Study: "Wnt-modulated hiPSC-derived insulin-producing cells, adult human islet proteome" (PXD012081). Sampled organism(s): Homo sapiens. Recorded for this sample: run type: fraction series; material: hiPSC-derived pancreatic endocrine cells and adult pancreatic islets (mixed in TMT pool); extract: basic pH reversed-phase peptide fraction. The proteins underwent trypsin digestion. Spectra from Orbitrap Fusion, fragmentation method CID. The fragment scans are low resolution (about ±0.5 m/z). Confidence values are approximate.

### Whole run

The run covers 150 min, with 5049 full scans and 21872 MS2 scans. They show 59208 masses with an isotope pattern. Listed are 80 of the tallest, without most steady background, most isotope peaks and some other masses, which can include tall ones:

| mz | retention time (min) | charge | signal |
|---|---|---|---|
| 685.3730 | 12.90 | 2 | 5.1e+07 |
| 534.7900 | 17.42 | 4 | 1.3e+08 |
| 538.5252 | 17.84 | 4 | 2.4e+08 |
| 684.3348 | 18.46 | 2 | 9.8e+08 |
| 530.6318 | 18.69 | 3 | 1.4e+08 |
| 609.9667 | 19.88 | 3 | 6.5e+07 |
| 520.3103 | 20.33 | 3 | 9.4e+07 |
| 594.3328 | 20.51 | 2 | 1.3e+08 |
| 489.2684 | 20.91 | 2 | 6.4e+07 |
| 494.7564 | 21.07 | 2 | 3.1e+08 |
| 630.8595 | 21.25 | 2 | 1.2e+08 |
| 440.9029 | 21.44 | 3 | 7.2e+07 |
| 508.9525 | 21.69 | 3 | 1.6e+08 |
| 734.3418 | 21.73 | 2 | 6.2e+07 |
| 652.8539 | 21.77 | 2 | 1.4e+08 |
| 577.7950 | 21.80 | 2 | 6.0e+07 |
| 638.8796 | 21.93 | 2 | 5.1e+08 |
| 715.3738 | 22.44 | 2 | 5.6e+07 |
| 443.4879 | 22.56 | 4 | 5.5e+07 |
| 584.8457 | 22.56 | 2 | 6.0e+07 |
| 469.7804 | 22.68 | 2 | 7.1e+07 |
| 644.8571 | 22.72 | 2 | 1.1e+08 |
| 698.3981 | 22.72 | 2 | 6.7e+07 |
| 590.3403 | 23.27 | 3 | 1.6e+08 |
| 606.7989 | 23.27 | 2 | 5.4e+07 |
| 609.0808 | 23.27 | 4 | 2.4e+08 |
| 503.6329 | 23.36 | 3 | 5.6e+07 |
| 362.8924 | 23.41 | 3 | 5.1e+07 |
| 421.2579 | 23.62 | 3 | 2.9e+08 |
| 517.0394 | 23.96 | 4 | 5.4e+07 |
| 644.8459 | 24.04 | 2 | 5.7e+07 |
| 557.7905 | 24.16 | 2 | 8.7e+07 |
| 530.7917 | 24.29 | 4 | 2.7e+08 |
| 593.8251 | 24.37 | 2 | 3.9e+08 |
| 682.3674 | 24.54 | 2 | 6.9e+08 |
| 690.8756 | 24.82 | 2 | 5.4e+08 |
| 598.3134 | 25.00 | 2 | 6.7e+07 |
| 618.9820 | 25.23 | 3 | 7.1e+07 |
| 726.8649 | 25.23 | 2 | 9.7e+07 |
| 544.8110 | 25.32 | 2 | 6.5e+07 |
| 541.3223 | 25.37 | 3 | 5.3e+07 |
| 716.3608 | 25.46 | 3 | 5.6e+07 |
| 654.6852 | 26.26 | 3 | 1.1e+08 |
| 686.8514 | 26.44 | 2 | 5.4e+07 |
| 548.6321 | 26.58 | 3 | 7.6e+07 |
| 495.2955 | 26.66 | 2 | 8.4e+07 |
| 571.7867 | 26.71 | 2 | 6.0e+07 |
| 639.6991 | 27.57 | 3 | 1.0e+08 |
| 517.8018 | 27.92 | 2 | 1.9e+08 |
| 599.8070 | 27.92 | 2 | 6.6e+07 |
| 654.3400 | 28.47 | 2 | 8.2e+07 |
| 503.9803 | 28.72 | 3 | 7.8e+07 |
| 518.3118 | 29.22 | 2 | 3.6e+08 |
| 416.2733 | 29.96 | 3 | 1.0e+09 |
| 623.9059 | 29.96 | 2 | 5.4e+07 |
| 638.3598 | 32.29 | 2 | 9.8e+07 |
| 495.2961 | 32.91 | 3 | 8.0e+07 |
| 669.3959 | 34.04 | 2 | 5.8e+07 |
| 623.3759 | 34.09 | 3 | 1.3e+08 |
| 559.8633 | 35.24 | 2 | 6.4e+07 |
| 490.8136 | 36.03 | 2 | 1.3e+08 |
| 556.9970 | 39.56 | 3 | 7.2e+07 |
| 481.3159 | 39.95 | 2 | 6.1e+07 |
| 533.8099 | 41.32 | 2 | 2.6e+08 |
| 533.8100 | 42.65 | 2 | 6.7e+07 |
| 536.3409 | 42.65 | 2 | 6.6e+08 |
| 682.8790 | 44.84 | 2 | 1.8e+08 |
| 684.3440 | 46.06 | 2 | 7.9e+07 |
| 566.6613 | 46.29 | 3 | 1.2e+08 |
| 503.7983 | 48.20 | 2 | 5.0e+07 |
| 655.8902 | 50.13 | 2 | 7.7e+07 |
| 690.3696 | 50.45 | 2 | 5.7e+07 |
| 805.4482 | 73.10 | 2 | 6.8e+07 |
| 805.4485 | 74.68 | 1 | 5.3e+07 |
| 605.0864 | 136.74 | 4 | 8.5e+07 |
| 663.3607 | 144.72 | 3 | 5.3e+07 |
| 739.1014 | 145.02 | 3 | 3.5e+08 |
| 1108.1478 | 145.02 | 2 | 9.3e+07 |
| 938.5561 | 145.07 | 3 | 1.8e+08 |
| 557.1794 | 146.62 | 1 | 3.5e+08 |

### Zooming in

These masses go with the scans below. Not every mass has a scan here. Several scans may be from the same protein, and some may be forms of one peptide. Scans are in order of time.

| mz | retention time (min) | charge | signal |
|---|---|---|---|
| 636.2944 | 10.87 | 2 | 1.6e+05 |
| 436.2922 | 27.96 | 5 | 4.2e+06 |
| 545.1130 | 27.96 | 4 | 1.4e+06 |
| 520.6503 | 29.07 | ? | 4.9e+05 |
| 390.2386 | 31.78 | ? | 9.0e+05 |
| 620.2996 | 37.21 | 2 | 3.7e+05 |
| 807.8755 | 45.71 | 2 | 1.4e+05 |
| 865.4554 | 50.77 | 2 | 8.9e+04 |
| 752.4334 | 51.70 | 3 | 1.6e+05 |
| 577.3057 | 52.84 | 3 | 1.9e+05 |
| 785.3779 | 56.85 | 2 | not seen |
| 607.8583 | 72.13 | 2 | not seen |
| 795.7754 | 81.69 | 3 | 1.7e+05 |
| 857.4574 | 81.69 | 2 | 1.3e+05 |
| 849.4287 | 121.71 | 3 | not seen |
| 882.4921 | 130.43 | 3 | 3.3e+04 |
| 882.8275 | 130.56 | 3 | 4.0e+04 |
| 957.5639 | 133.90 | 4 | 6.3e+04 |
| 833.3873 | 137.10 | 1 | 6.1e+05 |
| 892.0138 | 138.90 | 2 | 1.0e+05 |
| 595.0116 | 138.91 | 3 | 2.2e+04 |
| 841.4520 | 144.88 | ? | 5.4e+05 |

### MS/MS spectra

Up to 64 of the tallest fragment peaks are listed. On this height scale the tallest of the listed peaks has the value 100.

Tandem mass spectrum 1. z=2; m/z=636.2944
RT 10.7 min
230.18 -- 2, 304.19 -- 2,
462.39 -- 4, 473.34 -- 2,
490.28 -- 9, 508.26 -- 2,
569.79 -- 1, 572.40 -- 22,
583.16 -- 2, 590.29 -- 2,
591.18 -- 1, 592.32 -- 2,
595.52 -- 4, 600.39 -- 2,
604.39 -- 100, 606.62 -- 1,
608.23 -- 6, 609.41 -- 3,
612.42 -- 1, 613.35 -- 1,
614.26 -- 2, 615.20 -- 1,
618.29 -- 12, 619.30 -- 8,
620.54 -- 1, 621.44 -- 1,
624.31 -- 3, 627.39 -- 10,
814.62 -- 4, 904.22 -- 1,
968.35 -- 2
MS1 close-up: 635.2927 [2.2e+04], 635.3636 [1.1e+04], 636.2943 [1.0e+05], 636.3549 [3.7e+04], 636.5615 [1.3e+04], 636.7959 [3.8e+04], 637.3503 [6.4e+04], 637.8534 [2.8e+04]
Fragment ions:
- y2, 304.19
- p-H2O²⁺, 627.39
- b6, 968.35
Putative peptide: [TMT6plex]-DM[Oxidation]SM[Oxidation]LEER, probability 60%

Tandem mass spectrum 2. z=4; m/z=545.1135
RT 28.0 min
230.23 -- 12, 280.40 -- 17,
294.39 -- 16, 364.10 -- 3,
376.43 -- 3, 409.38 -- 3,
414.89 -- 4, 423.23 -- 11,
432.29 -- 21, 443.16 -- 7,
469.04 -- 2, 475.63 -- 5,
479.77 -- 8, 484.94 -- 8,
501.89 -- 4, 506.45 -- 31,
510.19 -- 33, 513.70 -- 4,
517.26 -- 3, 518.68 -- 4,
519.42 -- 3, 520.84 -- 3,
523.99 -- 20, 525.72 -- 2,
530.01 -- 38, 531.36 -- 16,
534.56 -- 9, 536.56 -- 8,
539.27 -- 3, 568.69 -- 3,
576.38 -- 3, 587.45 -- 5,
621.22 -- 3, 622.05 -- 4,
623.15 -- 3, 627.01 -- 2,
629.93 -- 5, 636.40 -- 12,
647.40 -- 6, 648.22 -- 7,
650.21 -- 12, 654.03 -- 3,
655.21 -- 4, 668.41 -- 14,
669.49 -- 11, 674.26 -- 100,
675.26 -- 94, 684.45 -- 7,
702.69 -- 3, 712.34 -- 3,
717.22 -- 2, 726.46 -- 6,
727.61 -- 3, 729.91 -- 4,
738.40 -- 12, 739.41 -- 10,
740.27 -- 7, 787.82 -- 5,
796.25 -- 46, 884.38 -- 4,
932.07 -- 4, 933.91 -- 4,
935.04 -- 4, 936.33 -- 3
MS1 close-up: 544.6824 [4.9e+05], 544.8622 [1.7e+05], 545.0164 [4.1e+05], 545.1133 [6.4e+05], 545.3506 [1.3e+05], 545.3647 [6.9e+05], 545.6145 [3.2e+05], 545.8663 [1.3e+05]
Fragment ions:
- b1²⁺, 294.39
- y7³⁺, 432.29
- b7³⁺, 484.94
- y10³⁺, 531.36
- b1, 587.45
- b9³⁺, 636.40
- y7²⁺, 647.40
- b2, 684.45
- b3-NH3 or y9-H2O²⁺, 738.40
- y10²⁺, 796.25
Putative peptide: [TMT6plex]-K[TMT6plex]PAEK[TMT6plex]PLPK[TMT6plex]PR, probability 99%

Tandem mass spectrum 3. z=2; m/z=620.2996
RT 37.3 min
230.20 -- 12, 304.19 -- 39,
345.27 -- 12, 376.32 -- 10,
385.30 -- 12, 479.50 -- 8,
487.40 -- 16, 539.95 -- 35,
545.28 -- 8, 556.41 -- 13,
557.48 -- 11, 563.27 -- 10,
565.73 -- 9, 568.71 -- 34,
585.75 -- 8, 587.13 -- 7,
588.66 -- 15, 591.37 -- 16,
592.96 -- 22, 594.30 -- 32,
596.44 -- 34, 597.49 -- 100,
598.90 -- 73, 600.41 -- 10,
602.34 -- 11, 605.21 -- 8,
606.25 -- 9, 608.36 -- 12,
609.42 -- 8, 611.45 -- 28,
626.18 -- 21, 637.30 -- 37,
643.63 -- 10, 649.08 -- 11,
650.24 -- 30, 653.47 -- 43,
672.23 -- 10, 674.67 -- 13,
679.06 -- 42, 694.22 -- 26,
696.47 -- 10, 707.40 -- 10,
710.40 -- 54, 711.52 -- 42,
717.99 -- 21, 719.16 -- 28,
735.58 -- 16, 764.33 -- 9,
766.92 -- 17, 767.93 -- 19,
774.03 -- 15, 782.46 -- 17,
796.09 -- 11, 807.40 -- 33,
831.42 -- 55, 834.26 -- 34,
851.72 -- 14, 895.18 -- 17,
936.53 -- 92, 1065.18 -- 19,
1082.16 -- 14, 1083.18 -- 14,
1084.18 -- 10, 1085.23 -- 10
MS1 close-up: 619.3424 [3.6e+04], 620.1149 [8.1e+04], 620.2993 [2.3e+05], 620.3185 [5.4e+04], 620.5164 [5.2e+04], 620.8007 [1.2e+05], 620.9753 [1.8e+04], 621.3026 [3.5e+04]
Fragment ions:
- y2, 304.19
- b1, 345.27
- b3-H2O, 545.28
- b3, 563.27
- p-H2O²⁺, 611.45
- b4, 694.22
- y6, 764.33
- b5, 807.40
- b6, 936.53
Putative peptide: [TMT6plex]-DMSMLEER, probability 98%

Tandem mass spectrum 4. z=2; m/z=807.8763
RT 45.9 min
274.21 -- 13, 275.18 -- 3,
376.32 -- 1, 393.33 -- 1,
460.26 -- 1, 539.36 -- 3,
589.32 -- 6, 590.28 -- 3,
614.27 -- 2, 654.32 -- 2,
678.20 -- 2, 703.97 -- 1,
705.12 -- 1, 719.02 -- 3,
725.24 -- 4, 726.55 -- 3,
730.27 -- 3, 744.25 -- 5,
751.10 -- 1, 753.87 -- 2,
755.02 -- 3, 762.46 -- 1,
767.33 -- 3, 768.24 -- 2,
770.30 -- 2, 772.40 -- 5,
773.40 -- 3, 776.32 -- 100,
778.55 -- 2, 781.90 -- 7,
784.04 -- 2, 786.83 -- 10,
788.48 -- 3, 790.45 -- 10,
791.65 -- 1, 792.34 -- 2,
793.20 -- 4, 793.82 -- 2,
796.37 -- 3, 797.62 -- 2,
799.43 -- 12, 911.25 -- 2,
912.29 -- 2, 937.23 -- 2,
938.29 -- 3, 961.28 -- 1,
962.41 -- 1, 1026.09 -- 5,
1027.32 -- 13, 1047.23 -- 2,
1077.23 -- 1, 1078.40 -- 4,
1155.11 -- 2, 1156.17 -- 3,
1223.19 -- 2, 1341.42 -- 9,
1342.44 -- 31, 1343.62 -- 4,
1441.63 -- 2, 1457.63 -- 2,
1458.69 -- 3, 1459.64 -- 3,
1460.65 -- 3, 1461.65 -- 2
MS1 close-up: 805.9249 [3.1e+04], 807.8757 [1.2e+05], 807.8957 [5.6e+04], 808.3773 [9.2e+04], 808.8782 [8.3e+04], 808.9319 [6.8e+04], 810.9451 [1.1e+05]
Fragment ions:
- y2, 274.21
- y5, 589.32
- y5 iso1, 590.28
- b4, 725.24
- b9, 1341.42
Putative peptide: [TMT6plex]-YC[Carbamidomethyl]TAWDEADVR, probability 90%

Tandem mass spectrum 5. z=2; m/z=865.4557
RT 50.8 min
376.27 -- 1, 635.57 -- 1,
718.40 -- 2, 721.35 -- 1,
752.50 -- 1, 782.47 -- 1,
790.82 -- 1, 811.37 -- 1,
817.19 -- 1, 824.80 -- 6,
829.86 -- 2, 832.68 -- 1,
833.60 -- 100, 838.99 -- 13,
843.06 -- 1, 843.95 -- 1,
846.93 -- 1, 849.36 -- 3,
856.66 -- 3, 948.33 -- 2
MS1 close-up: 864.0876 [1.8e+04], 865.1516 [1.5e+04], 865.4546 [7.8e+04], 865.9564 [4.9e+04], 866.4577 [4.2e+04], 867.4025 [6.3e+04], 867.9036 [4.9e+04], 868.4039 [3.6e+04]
Fragment ions:
- b5, 849.36
- p-H2O²⁺, 856.66
Putative peptide: [TMT6plex]-ETNFQVM[Oxidation]QMK[TMT6plex], probability 75% / [TMT6plex]-ETNFQVMQM[Oxidation]K[TMT6plex], probability 15%

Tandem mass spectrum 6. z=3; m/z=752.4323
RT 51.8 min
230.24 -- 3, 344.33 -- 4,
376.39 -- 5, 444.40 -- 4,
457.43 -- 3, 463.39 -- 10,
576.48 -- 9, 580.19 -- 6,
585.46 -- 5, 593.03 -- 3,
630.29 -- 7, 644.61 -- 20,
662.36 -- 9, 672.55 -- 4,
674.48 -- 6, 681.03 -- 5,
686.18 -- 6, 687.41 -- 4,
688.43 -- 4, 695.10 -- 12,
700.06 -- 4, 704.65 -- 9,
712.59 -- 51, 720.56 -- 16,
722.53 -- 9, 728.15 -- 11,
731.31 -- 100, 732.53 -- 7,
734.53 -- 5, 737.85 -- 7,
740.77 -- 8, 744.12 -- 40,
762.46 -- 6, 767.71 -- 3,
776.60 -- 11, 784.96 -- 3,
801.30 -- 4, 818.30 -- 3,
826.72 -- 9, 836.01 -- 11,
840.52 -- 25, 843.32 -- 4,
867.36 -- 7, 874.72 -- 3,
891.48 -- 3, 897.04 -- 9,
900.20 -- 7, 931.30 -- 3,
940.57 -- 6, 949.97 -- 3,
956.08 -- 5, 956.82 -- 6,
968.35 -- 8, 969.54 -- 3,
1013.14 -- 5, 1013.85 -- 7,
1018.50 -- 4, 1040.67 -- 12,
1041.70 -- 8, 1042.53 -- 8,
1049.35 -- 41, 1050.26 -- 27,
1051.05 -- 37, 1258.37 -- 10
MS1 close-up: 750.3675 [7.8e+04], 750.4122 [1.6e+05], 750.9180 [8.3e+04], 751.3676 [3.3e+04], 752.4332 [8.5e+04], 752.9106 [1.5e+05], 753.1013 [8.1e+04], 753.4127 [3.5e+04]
Fragment ions:
- b1, 344.33
- y1, 376.39
- b2, 457.43
- y2, 463.39
- y3, 576.48
- b6²⁺, 580.19
- b3, 585.46
- b7²⁺, 644.61
- b4, 672.55
- b8²⁺, 695.10
- y4, 704.65
- y8²⁺, 728.15
- b9²⁺, 776.60
- y10²⁺, 836.01
- b10²⁺, 840.52
- b11²⁺, 897.04
- y11²⁺, 900.20
- b12²⁺, 940.57
- y12²⁺, 956.82
Putative peptide: [TMT6plex]-NLQSEK[TMT6plex]ETYQLSK[TMT6plex], probability 99%

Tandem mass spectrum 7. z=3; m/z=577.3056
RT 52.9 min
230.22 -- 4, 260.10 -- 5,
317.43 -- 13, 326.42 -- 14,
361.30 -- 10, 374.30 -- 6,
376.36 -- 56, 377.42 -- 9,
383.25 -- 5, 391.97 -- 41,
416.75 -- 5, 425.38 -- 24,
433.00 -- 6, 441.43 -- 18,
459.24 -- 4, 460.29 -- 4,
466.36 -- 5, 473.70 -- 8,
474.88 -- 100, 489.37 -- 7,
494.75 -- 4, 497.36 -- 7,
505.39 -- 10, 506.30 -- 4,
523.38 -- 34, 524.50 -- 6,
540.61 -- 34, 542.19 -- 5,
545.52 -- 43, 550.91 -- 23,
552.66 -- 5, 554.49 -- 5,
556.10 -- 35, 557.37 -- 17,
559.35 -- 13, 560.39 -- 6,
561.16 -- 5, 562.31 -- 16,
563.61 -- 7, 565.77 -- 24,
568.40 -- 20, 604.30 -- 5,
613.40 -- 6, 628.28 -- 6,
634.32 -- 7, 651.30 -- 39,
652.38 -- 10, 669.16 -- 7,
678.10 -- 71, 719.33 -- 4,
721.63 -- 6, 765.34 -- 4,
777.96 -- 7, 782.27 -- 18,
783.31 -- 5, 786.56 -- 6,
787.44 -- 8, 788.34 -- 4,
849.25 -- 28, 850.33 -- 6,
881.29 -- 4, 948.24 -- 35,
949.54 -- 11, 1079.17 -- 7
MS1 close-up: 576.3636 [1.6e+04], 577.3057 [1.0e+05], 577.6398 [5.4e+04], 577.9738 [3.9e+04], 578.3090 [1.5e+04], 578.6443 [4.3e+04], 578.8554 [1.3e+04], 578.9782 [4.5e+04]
Fragment ions:
- y3²⁺, 326.42
- b4²⁺, 361.30
- y1, 376.36
- y1 iso1, 377.42
- y4²⁺, 391.97
- b5²⁺, 425.38
- y5²⁺, 441.43
- b6²⁺, 474.88
- y6²⁺, 505.39
- y2, 523.38
- y2 iso1, 524.50
- b7²⁺, 540.61
- b8²⁺, 604.30
- y3-NH3, 634.32
- y3, 651.30
- y3 iso1, 652.38
- b9²⁺, 678.10
- y4-NH3, 765.34
- y4, 782.27
- y4 iso1, 783.31
- b5, 849.25
- b5 iso1, 850.33
- y5, 881.29
- b6, 948.24
Putative peptide: [TMT6plex]-ETNFQVMQM[Oxidation]K[TMT6plex], probability 99%

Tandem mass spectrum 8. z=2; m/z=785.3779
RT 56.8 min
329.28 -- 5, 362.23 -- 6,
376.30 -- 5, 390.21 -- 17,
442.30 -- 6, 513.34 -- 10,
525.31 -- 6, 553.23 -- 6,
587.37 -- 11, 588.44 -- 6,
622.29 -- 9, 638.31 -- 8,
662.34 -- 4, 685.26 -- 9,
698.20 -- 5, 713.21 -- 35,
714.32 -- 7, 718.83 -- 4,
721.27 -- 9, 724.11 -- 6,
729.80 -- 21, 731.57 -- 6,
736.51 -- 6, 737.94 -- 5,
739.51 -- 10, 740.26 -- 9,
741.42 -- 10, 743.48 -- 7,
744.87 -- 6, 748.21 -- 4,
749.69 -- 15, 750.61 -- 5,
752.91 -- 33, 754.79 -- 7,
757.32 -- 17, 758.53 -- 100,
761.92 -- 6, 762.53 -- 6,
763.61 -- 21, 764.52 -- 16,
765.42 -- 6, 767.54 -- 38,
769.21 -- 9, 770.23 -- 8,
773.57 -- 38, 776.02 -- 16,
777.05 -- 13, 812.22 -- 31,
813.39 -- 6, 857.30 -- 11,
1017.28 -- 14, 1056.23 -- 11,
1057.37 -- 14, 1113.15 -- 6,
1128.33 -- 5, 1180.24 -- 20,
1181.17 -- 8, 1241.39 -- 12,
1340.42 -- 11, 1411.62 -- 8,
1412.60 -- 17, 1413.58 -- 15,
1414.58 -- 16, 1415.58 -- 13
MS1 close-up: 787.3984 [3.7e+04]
Fragment ions:
- y3, 329.28
- a1, 362.23
- b1, 390.21
- a2, 525.31
- b2, 553.23
- a3, 685.26
- b3, 713.21
- b3 iso1, 714.32
- y7, 758.53
- b4, 812.22
- b4 iso1, 813.39
- y8, 857.30
- y9, 1017.28
- y10, 1180.24
- y10 iso1, 1181.17
- b8, 1241.39
Putative peptide: [TMT6plex]-C[Carbamidomethyl]YC[Carbamidomethyl]VPGFQGPR, probability 99%

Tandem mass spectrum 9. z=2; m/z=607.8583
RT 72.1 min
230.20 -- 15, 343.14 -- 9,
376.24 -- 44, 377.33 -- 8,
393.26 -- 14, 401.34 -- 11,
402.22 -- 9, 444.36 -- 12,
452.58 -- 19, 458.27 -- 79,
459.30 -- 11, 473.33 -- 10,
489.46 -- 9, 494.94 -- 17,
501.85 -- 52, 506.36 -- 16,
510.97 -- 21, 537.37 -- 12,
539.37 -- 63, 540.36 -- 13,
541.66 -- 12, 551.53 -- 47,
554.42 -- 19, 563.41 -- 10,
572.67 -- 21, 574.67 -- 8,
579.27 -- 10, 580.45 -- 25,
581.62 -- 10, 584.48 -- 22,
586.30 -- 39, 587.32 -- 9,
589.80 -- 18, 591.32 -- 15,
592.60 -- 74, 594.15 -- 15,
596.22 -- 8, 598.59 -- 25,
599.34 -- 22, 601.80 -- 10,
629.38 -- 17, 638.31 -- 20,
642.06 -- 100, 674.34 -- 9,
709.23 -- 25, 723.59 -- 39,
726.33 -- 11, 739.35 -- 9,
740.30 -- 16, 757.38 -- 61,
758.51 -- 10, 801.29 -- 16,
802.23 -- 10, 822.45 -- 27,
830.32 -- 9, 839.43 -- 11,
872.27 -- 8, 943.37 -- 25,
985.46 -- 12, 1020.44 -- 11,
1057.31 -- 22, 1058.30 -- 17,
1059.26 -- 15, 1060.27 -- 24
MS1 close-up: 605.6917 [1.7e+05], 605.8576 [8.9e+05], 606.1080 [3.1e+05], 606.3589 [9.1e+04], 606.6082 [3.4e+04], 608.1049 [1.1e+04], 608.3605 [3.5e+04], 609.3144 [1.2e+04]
Fragment ions:
- b1, 343.14
- b2, 458.27
- b2 iso1, 459.30
- b3, 586.30
- b3 iso1, 587.32
- y5, 629.38
- y6, 757.38
- y6 iso1, 758.51
- b5, 830.32
- y7, 872.27
- b6, 943.37
Putative peptide: [TMT6plex]-LDQPFIPR, probability 95%

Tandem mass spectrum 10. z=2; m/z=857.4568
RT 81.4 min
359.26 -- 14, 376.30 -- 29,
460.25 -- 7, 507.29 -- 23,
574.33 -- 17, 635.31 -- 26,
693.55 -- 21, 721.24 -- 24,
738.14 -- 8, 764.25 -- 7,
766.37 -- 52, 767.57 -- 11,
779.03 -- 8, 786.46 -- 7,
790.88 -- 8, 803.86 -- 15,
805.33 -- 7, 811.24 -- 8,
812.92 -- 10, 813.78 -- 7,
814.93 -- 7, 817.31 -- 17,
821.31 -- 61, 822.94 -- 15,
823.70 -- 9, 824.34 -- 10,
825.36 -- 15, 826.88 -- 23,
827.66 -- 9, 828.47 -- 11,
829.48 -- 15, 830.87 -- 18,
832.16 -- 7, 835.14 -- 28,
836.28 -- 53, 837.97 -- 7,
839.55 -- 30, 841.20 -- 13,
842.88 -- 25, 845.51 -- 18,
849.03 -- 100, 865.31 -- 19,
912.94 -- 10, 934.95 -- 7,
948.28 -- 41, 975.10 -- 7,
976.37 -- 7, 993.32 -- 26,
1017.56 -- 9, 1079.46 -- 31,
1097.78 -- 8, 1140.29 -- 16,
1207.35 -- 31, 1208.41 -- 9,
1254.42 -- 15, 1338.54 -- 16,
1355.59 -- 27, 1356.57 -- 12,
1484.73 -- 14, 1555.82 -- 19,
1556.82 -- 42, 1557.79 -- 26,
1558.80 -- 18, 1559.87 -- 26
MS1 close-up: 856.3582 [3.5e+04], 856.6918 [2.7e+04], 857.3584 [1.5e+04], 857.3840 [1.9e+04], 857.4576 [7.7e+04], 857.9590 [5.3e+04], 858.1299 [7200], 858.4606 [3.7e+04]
Against scan 7, this peptide measures about 16.00 Da lighter. Shared peaks include that scan's b6 and y1. Moved by the same mass: that scan's y2 to 507.29, y3 to 635.31, y4 to 766.37, y5 to 865.31.
Fragment ions:
- b1 or y1-NH3, 359.26
- y1, 376.30
- b2, 460.25
- y2, 507.29
- b3, 574.33
- y3, 635.31
- b4, 721.24
- y4, 766.37
- y4 iso1, 767.57
- b5-NH3, 832.16
- y5, 865.31
- b6, 948.28
- y6-NH3, 976.37
- y6, 993.32
- b7, 1079.46
- y7, 1140.29
- b8, 1207.35
- b8 iso1, 1208.41
- y8, 1254.42
- b9, 1338.54
- y9, 1355.59
- y9 iso1, 1356.57
Putative peptide: [TMT6plex]-ETNFQVMQMK[TMT6plex], probability 99%

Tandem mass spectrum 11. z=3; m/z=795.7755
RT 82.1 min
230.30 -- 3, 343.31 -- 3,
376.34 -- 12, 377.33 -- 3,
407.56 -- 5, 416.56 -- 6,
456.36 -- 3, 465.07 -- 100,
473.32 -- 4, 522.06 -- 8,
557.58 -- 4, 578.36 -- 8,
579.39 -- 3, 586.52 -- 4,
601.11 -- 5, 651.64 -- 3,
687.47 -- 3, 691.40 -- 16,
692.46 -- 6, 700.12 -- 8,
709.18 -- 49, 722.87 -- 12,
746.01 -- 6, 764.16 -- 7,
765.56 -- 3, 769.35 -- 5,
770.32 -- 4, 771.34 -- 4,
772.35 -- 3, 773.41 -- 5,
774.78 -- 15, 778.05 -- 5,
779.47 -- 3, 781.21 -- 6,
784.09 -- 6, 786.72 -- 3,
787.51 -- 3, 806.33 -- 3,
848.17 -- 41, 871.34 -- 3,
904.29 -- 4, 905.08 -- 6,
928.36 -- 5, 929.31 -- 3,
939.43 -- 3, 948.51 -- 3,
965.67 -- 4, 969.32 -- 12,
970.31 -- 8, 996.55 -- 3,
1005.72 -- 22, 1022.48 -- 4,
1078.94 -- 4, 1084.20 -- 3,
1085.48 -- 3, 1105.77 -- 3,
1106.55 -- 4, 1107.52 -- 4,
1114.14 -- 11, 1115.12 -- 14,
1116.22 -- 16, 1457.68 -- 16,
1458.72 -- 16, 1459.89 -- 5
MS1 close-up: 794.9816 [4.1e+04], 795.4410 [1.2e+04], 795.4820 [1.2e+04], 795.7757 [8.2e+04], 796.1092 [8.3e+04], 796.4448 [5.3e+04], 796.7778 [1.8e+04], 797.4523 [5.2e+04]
Fragment ions:
- b1, 343.31
- y1, 376.34
- y1 iso1, 377.33
- b2, 456.36
- b4²⁺, 465.07
- y2-H2O, 473.32
- y3, 578.36
- y3 iso1, 579.39
- b7²⁺, 601.11
- b8²⁺, 651.64
- y4, 691.40
- y4 iso1, 692.46
- b9-H2O²⁺, 700.12
- b9²⁺, 709.18
- b11²⁺, 848.17
- y13²⁺, 965.67
- y6, 969.32
- y6 iso1, 970.31
- b14-H2O²⁺, 996.55
- b14²⁺, 1005.72
- y11, 1457.68
- y11 iso1, 1458.72
Putative peptide: [TMT6plex]-LIK[TMT6plex]N[Deamidated]NASTDYDLSDK[TMT6plex], probability 95%

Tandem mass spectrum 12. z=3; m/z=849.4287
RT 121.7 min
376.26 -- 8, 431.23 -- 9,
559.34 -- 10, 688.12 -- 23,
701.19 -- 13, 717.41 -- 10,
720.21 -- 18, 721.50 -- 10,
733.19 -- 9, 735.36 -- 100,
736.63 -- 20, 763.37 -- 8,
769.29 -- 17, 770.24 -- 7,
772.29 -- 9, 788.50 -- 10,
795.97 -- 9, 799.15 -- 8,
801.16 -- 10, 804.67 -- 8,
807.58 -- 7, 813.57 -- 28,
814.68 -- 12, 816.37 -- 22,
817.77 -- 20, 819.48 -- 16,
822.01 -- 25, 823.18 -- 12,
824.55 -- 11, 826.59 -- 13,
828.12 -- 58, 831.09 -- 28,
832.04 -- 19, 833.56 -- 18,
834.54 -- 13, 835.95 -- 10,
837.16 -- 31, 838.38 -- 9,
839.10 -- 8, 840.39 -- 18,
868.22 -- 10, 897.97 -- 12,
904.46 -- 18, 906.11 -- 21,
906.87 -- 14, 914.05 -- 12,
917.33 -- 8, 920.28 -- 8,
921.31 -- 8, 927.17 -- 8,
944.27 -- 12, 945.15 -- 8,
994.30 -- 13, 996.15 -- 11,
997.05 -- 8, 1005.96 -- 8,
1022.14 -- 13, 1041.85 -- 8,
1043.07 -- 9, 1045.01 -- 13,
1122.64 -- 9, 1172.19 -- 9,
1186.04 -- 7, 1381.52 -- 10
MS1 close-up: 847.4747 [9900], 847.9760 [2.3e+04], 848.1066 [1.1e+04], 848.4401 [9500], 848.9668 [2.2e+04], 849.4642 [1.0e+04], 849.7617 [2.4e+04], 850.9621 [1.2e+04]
Fragment ions:
- y3, 431.23
- y4, 559.34
- y5 or b10²⁺, 688.12
- b5, 735.36
- y6, 816.37
- y7-NH3, 927.17
- y7, 944.27
- y7 iso1, 945.15
- b15²⁺, 994.30
- y17²⁺, 1041.85
- b17²⁺, 1122.64
Putative peptide: [TMT6plex]-FSATVPPC[Carbamidomethyl]WVEVQQEQQQR, probability 99%

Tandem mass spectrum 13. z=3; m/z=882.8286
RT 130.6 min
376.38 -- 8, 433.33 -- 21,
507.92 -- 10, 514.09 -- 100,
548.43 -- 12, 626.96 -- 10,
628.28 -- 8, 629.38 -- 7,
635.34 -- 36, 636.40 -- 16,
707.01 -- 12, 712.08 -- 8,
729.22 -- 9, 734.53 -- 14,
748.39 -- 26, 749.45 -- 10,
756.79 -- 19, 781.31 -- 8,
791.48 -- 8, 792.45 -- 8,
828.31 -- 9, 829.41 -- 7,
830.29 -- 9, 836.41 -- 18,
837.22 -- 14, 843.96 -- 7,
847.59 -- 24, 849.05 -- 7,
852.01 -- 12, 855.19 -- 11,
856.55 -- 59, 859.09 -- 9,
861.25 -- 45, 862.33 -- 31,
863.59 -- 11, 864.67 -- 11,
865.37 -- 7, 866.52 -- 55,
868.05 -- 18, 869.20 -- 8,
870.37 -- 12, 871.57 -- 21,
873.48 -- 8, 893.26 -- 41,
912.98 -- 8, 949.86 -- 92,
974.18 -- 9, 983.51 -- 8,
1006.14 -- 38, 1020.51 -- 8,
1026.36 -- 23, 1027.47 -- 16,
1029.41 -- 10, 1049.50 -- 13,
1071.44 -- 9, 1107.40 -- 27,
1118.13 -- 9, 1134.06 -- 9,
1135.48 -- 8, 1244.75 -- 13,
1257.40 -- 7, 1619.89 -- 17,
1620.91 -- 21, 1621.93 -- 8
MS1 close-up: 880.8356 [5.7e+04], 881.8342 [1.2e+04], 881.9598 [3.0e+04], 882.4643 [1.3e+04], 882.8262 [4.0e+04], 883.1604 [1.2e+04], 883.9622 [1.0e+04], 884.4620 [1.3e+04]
Fragment ions:
- y1, 376.38
- y2, 433.33
- b5²⁺, 514.09
- y3, 548.43
- b7²⁺, 626.96
- y4, 635.34
- y4 iso1, 636.40
- y5, 748.39
- y5 iso1, 749.45
- b9²⁺, 756.79
- b10²⁺, 836.41
- y13-H2O²⁺, 859.09
- y6, 861.25
- y6 iso1, 862.33
- y13²⁺, 868.05
- b11²⁺, 893.26
- b12²⁺, 949.86
- b13²⁺, 1006.14
- b14²⁺, 1049.50
- b15²⁺, 1107.40
- b16²⁺, 1135.48
- y12, 1619.89
- y12 iso1, 1620.91
Putative peptide: [TMT6plex]-NK[TMT6plex]PLDPEMQC[Carbamidomethyl]LLLSDGK[TMT6plex] selected as M+1, probability 99%

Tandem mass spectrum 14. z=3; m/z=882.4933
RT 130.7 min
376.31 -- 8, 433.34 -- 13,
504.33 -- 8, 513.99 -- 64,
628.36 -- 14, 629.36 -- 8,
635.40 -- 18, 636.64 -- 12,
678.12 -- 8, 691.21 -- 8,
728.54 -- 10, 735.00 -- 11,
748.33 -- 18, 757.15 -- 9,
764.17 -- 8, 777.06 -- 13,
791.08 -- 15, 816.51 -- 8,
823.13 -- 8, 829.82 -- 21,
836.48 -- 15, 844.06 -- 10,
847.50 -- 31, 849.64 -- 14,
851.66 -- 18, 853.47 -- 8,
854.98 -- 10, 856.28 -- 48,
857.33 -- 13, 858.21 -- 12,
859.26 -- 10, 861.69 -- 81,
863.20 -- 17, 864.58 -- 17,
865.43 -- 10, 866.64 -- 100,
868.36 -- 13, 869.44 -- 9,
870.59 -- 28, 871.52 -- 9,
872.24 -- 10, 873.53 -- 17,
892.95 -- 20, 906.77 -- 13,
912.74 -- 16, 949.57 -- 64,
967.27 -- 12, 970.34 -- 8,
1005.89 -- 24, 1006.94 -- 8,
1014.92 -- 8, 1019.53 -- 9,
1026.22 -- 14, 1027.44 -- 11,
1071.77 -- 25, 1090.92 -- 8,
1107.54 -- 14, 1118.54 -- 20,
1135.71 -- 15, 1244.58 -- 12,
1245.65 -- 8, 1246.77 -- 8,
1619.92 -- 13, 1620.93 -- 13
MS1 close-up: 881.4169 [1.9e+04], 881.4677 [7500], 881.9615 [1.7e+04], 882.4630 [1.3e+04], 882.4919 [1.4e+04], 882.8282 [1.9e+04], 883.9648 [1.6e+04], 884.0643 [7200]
Fragment ions:
- y1, 376.31
- y2, 433.34
- b5²⁺, 513.99
- y4, 635.40
- y5, 748.33
- b10²⁺, 836.48
- y6, 861.69
- y13²⁺, 868.36
- b11²⁺, 892.95
- b12²⁺, 949.57
- b13²⁺, 1005.89
- b15²⁺, 1107.54
- b16²⁺, 1135.71
- y12, 1619.92
- y12 iso1, 1620.93
Putative peptide: [TMT6plex]-NK[TMT6plex]PLDPEMQC[Carbamidomethyl]LLLSDGK[TMT6plex], probability 99%

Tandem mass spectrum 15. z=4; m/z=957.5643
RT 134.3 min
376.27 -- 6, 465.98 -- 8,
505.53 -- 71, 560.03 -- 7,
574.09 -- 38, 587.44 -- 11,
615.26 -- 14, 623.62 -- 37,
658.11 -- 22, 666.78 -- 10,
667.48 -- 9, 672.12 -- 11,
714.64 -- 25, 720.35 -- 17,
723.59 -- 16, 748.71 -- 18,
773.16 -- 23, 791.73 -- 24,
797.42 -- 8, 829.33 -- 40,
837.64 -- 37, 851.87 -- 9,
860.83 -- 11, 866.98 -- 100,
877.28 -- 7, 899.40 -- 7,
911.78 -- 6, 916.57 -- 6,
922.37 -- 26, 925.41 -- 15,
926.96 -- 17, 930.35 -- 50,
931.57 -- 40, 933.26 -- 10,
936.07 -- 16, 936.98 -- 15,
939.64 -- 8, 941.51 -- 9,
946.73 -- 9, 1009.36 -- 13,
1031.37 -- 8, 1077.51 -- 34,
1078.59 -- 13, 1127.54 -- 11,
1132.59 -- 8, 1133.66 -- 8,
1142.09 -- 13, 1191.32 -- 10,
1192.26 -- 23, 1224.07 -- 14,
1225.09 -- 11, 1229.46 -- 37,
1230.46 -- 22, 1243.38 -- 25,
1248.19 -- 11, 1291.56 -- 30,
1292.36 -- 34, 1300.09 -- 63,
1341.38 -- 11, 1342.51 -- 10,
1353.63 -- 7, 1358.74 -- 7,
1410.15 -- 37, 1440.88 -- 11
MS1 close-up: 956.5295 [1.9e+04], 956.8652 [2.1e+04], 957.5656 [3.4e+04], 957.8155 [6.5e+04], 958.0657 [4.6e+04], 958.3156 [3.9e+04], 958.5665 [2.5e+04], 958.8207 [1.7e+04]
Fragment ions:
- y1, 376.27
- y6²⁺, 465.98
- b5²⁺, 505.53
- b6²⁺, 574.09
- b1, 587.44
- y3-H2O or y9²⁺, 615.26
- b7²⁺, 623.62
- b8²⁺, 666.78
- y4, 720.35
- b9²⁺, 723.59
- b10²⁺, 773.16
- b3, 797.42
- b16³⁺, 829.33
- b11²⁺, 837.64
- b17³⁺, 866.98
- b18³⁺, 899.40
- y6, 930.35
- b5, 1009.36
- y7, 1031.37
- y15²⁺, 1077.51
- y8, 1132.59
- y16²⁺, 1142.09
- y9, 1229.46
- y9 iso1, 1230.46
- b16²⁺, 1243.38
- y18²⁺, 1248.19
- y19²⁺, 1291.56
- b17²⁺, 1300.09
- y20²⁺, 1341.38
- y21²⁺, 1410.15
Putative peptide: [TMT6plex]-K[TMT6plex]PLPDHVSIVEPK[TMT6plex]DEILPTTPISEQK[TMT6plex], probability 99%

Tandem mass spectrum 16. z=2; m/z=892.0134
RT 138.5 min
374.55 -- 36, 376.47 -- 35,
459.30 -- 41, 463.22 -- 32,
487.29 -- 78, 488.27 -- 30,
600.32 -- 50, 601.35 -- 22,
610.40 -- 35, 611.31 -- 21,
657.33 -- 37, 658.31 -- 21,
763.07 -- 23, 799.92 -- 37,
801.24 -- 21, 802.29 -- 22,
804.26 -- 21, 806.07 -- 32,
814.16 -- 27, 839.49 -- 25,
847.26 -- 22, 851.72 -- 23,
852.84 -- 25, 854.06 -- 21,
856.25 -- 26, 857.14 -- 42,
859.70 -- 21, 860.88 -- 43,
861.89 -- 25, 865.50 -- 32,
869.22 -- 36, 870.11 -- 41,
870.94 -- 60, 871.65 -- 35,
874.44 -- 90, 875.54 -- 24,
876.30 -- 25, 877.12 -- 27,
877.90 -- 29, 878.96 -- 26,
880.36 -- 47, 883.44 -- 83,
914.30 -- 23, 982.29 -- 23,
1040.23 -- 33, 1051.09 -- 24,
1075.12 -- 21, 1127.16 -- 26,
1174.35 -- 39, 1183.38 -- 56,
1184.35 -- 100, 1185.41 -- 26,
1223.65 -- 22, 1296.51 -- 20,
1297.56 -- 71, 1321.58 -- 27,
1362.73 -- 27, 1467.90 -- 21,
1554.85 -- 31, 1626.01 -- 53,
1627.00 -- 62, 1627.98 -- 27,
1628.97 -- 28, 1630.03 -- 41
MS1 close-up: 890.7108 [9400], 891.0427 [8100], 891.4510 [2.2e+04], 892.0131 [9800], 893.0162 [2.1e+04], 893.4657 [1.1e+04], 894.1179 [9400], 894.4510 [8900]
Fragment ions:
- y1, 376.47
- a3, 459.30
- y2, 463.22
- b3, 487.29
- b3 iso1, 488.27
- b4, 600.32
- b4 iso1, 601.35
- y3, 610.40
- b5, 657.33
- b5 iso1, 658.31
- b7, 801.24
- y5, 869.22
- b8, 914.30
- y6, 982.29
- y9, 1183.38
- y10, 1296.51
Putative peptide: [TMT6plex]-SGIIGSGLC[Carbamidomethyl]VFSK[TMT6plex], probability 99%

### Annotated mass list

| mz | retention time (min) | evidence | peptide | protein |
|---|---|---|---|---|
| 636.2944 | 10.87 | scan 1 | [TMT6plex]-DM[Oxidation]SM[Oxidation]LEER (uncertain) | CKAP5, if the peptide is right |
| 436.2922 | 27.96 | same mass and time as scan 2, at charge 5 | [TMT6plex]-K[TMT6plex]PAEK[TMT6plex]PLPK[TMT6plex]PR | HDGFL2 |
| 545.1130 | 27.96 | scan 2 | [TMT6plex]-K[TMT6plex]PAEK[TMT6plex]PLPK[TMT6plex]PR | HDGFL2 |
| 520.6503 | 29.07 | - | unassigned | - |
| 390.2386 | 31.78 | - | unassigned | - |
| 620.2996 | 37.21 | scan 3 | [TMT6plex]-DMSMLEER | CKAP5 |
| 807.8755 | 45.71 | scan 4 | [TMT6plex]-YC[Carbamidomethyl]TAWDEADVR | SLC37A1 |
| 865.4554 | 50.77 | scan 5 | [TMT6plex]-ETNFQVM[Oxidation]QMK[TMT6plex] (site uncertain) | CKAP5 |
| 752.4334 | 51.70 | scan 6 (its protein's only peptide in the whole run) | [TMT6plex]-NLQSEK[TMT6plex]ETYQLSK[TMT6plex] | WDCP (rests on one peptide) |
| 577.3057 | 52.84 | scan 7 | [TMT6plex]-ETNFQVMQM[Oxidation]K[TMT6plex] | CKAP5 |
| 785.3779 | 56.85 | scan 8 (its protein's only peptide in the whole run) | [TMT6plex]-C[Carbamidomethyl]YC[Carbamidomethyl]VPGFQGPR | CRB2 (rests on one peptide) |
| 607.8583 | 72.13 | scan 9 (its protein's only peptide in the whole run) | [TMT6plex]-LDQPFIPR | KIF18B (rests on one peptide) |
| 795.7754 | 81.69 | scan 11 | [TMT6plex]-LIK[TMT6plex]N[Deamidated]NASTDYDLSDK[TMT6plex] | RPL3 |
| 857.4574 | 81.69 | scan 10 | [TMT6plex]-ETNFQVMQMK[TMT6plex] | CKAP5 |
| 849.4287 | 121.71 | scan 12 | [TMT6plex]-FSATVPPC[Carbamidomethyl]WVEVQQEQQQR | BIRC6 |
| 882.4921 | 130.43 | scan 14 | [TMT6plex]-NK[TMT6plex]PLDPEMQC[Carbamidomethyl]LLLSDGK[TMT6plex] | SLC37A1 |
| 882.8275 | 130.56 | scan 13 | [TMT6plex]-NK[TMT6plex]PLDPEMQC[Carbamidomethyl]LLLSDGK[TMT6plex] selected as M+1 | SLC37A1 |
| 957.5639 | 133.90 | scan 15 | [TMT6plex]-K[TMT6plex]PLPDHVSIVEPK[TMT6plex]DEILPTTPISEQK[TMT6plex] | RPS3 |
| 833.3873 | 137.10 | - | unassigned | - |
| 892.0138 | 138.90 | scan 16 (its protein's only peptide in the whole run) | [TMT6plex]-SGIIGSGLC[Carbamidomethyl]VFSK[TMT6plex] | SMPD2 (rests on one peptide) |
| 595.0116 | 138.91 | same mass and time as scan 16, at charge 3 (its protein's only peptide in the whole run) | [TMT6plex]-SGIIGSGLC[Carbamidomethyl]VFSK[TMT6plex] | SMPD2 (rests on one peptide) |
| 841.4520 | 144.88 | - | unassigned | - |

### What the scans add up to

- Scans 3, 5, 7 and 10: 2 peptides of Cytoskeleton-associated protein 5 (CKAP5, Q14008). These scans cover residues 652-661 and 1412-1419 of its 2032 residues. Scan 1 may belong here too.
- Scans 4, 13 and 14: 2 peptides of Glucose-6-phosphate exchanger SLC37A1 (SLC37A1, P57057). These scans cover residues 52-62 and 280-296 of its 533 residues.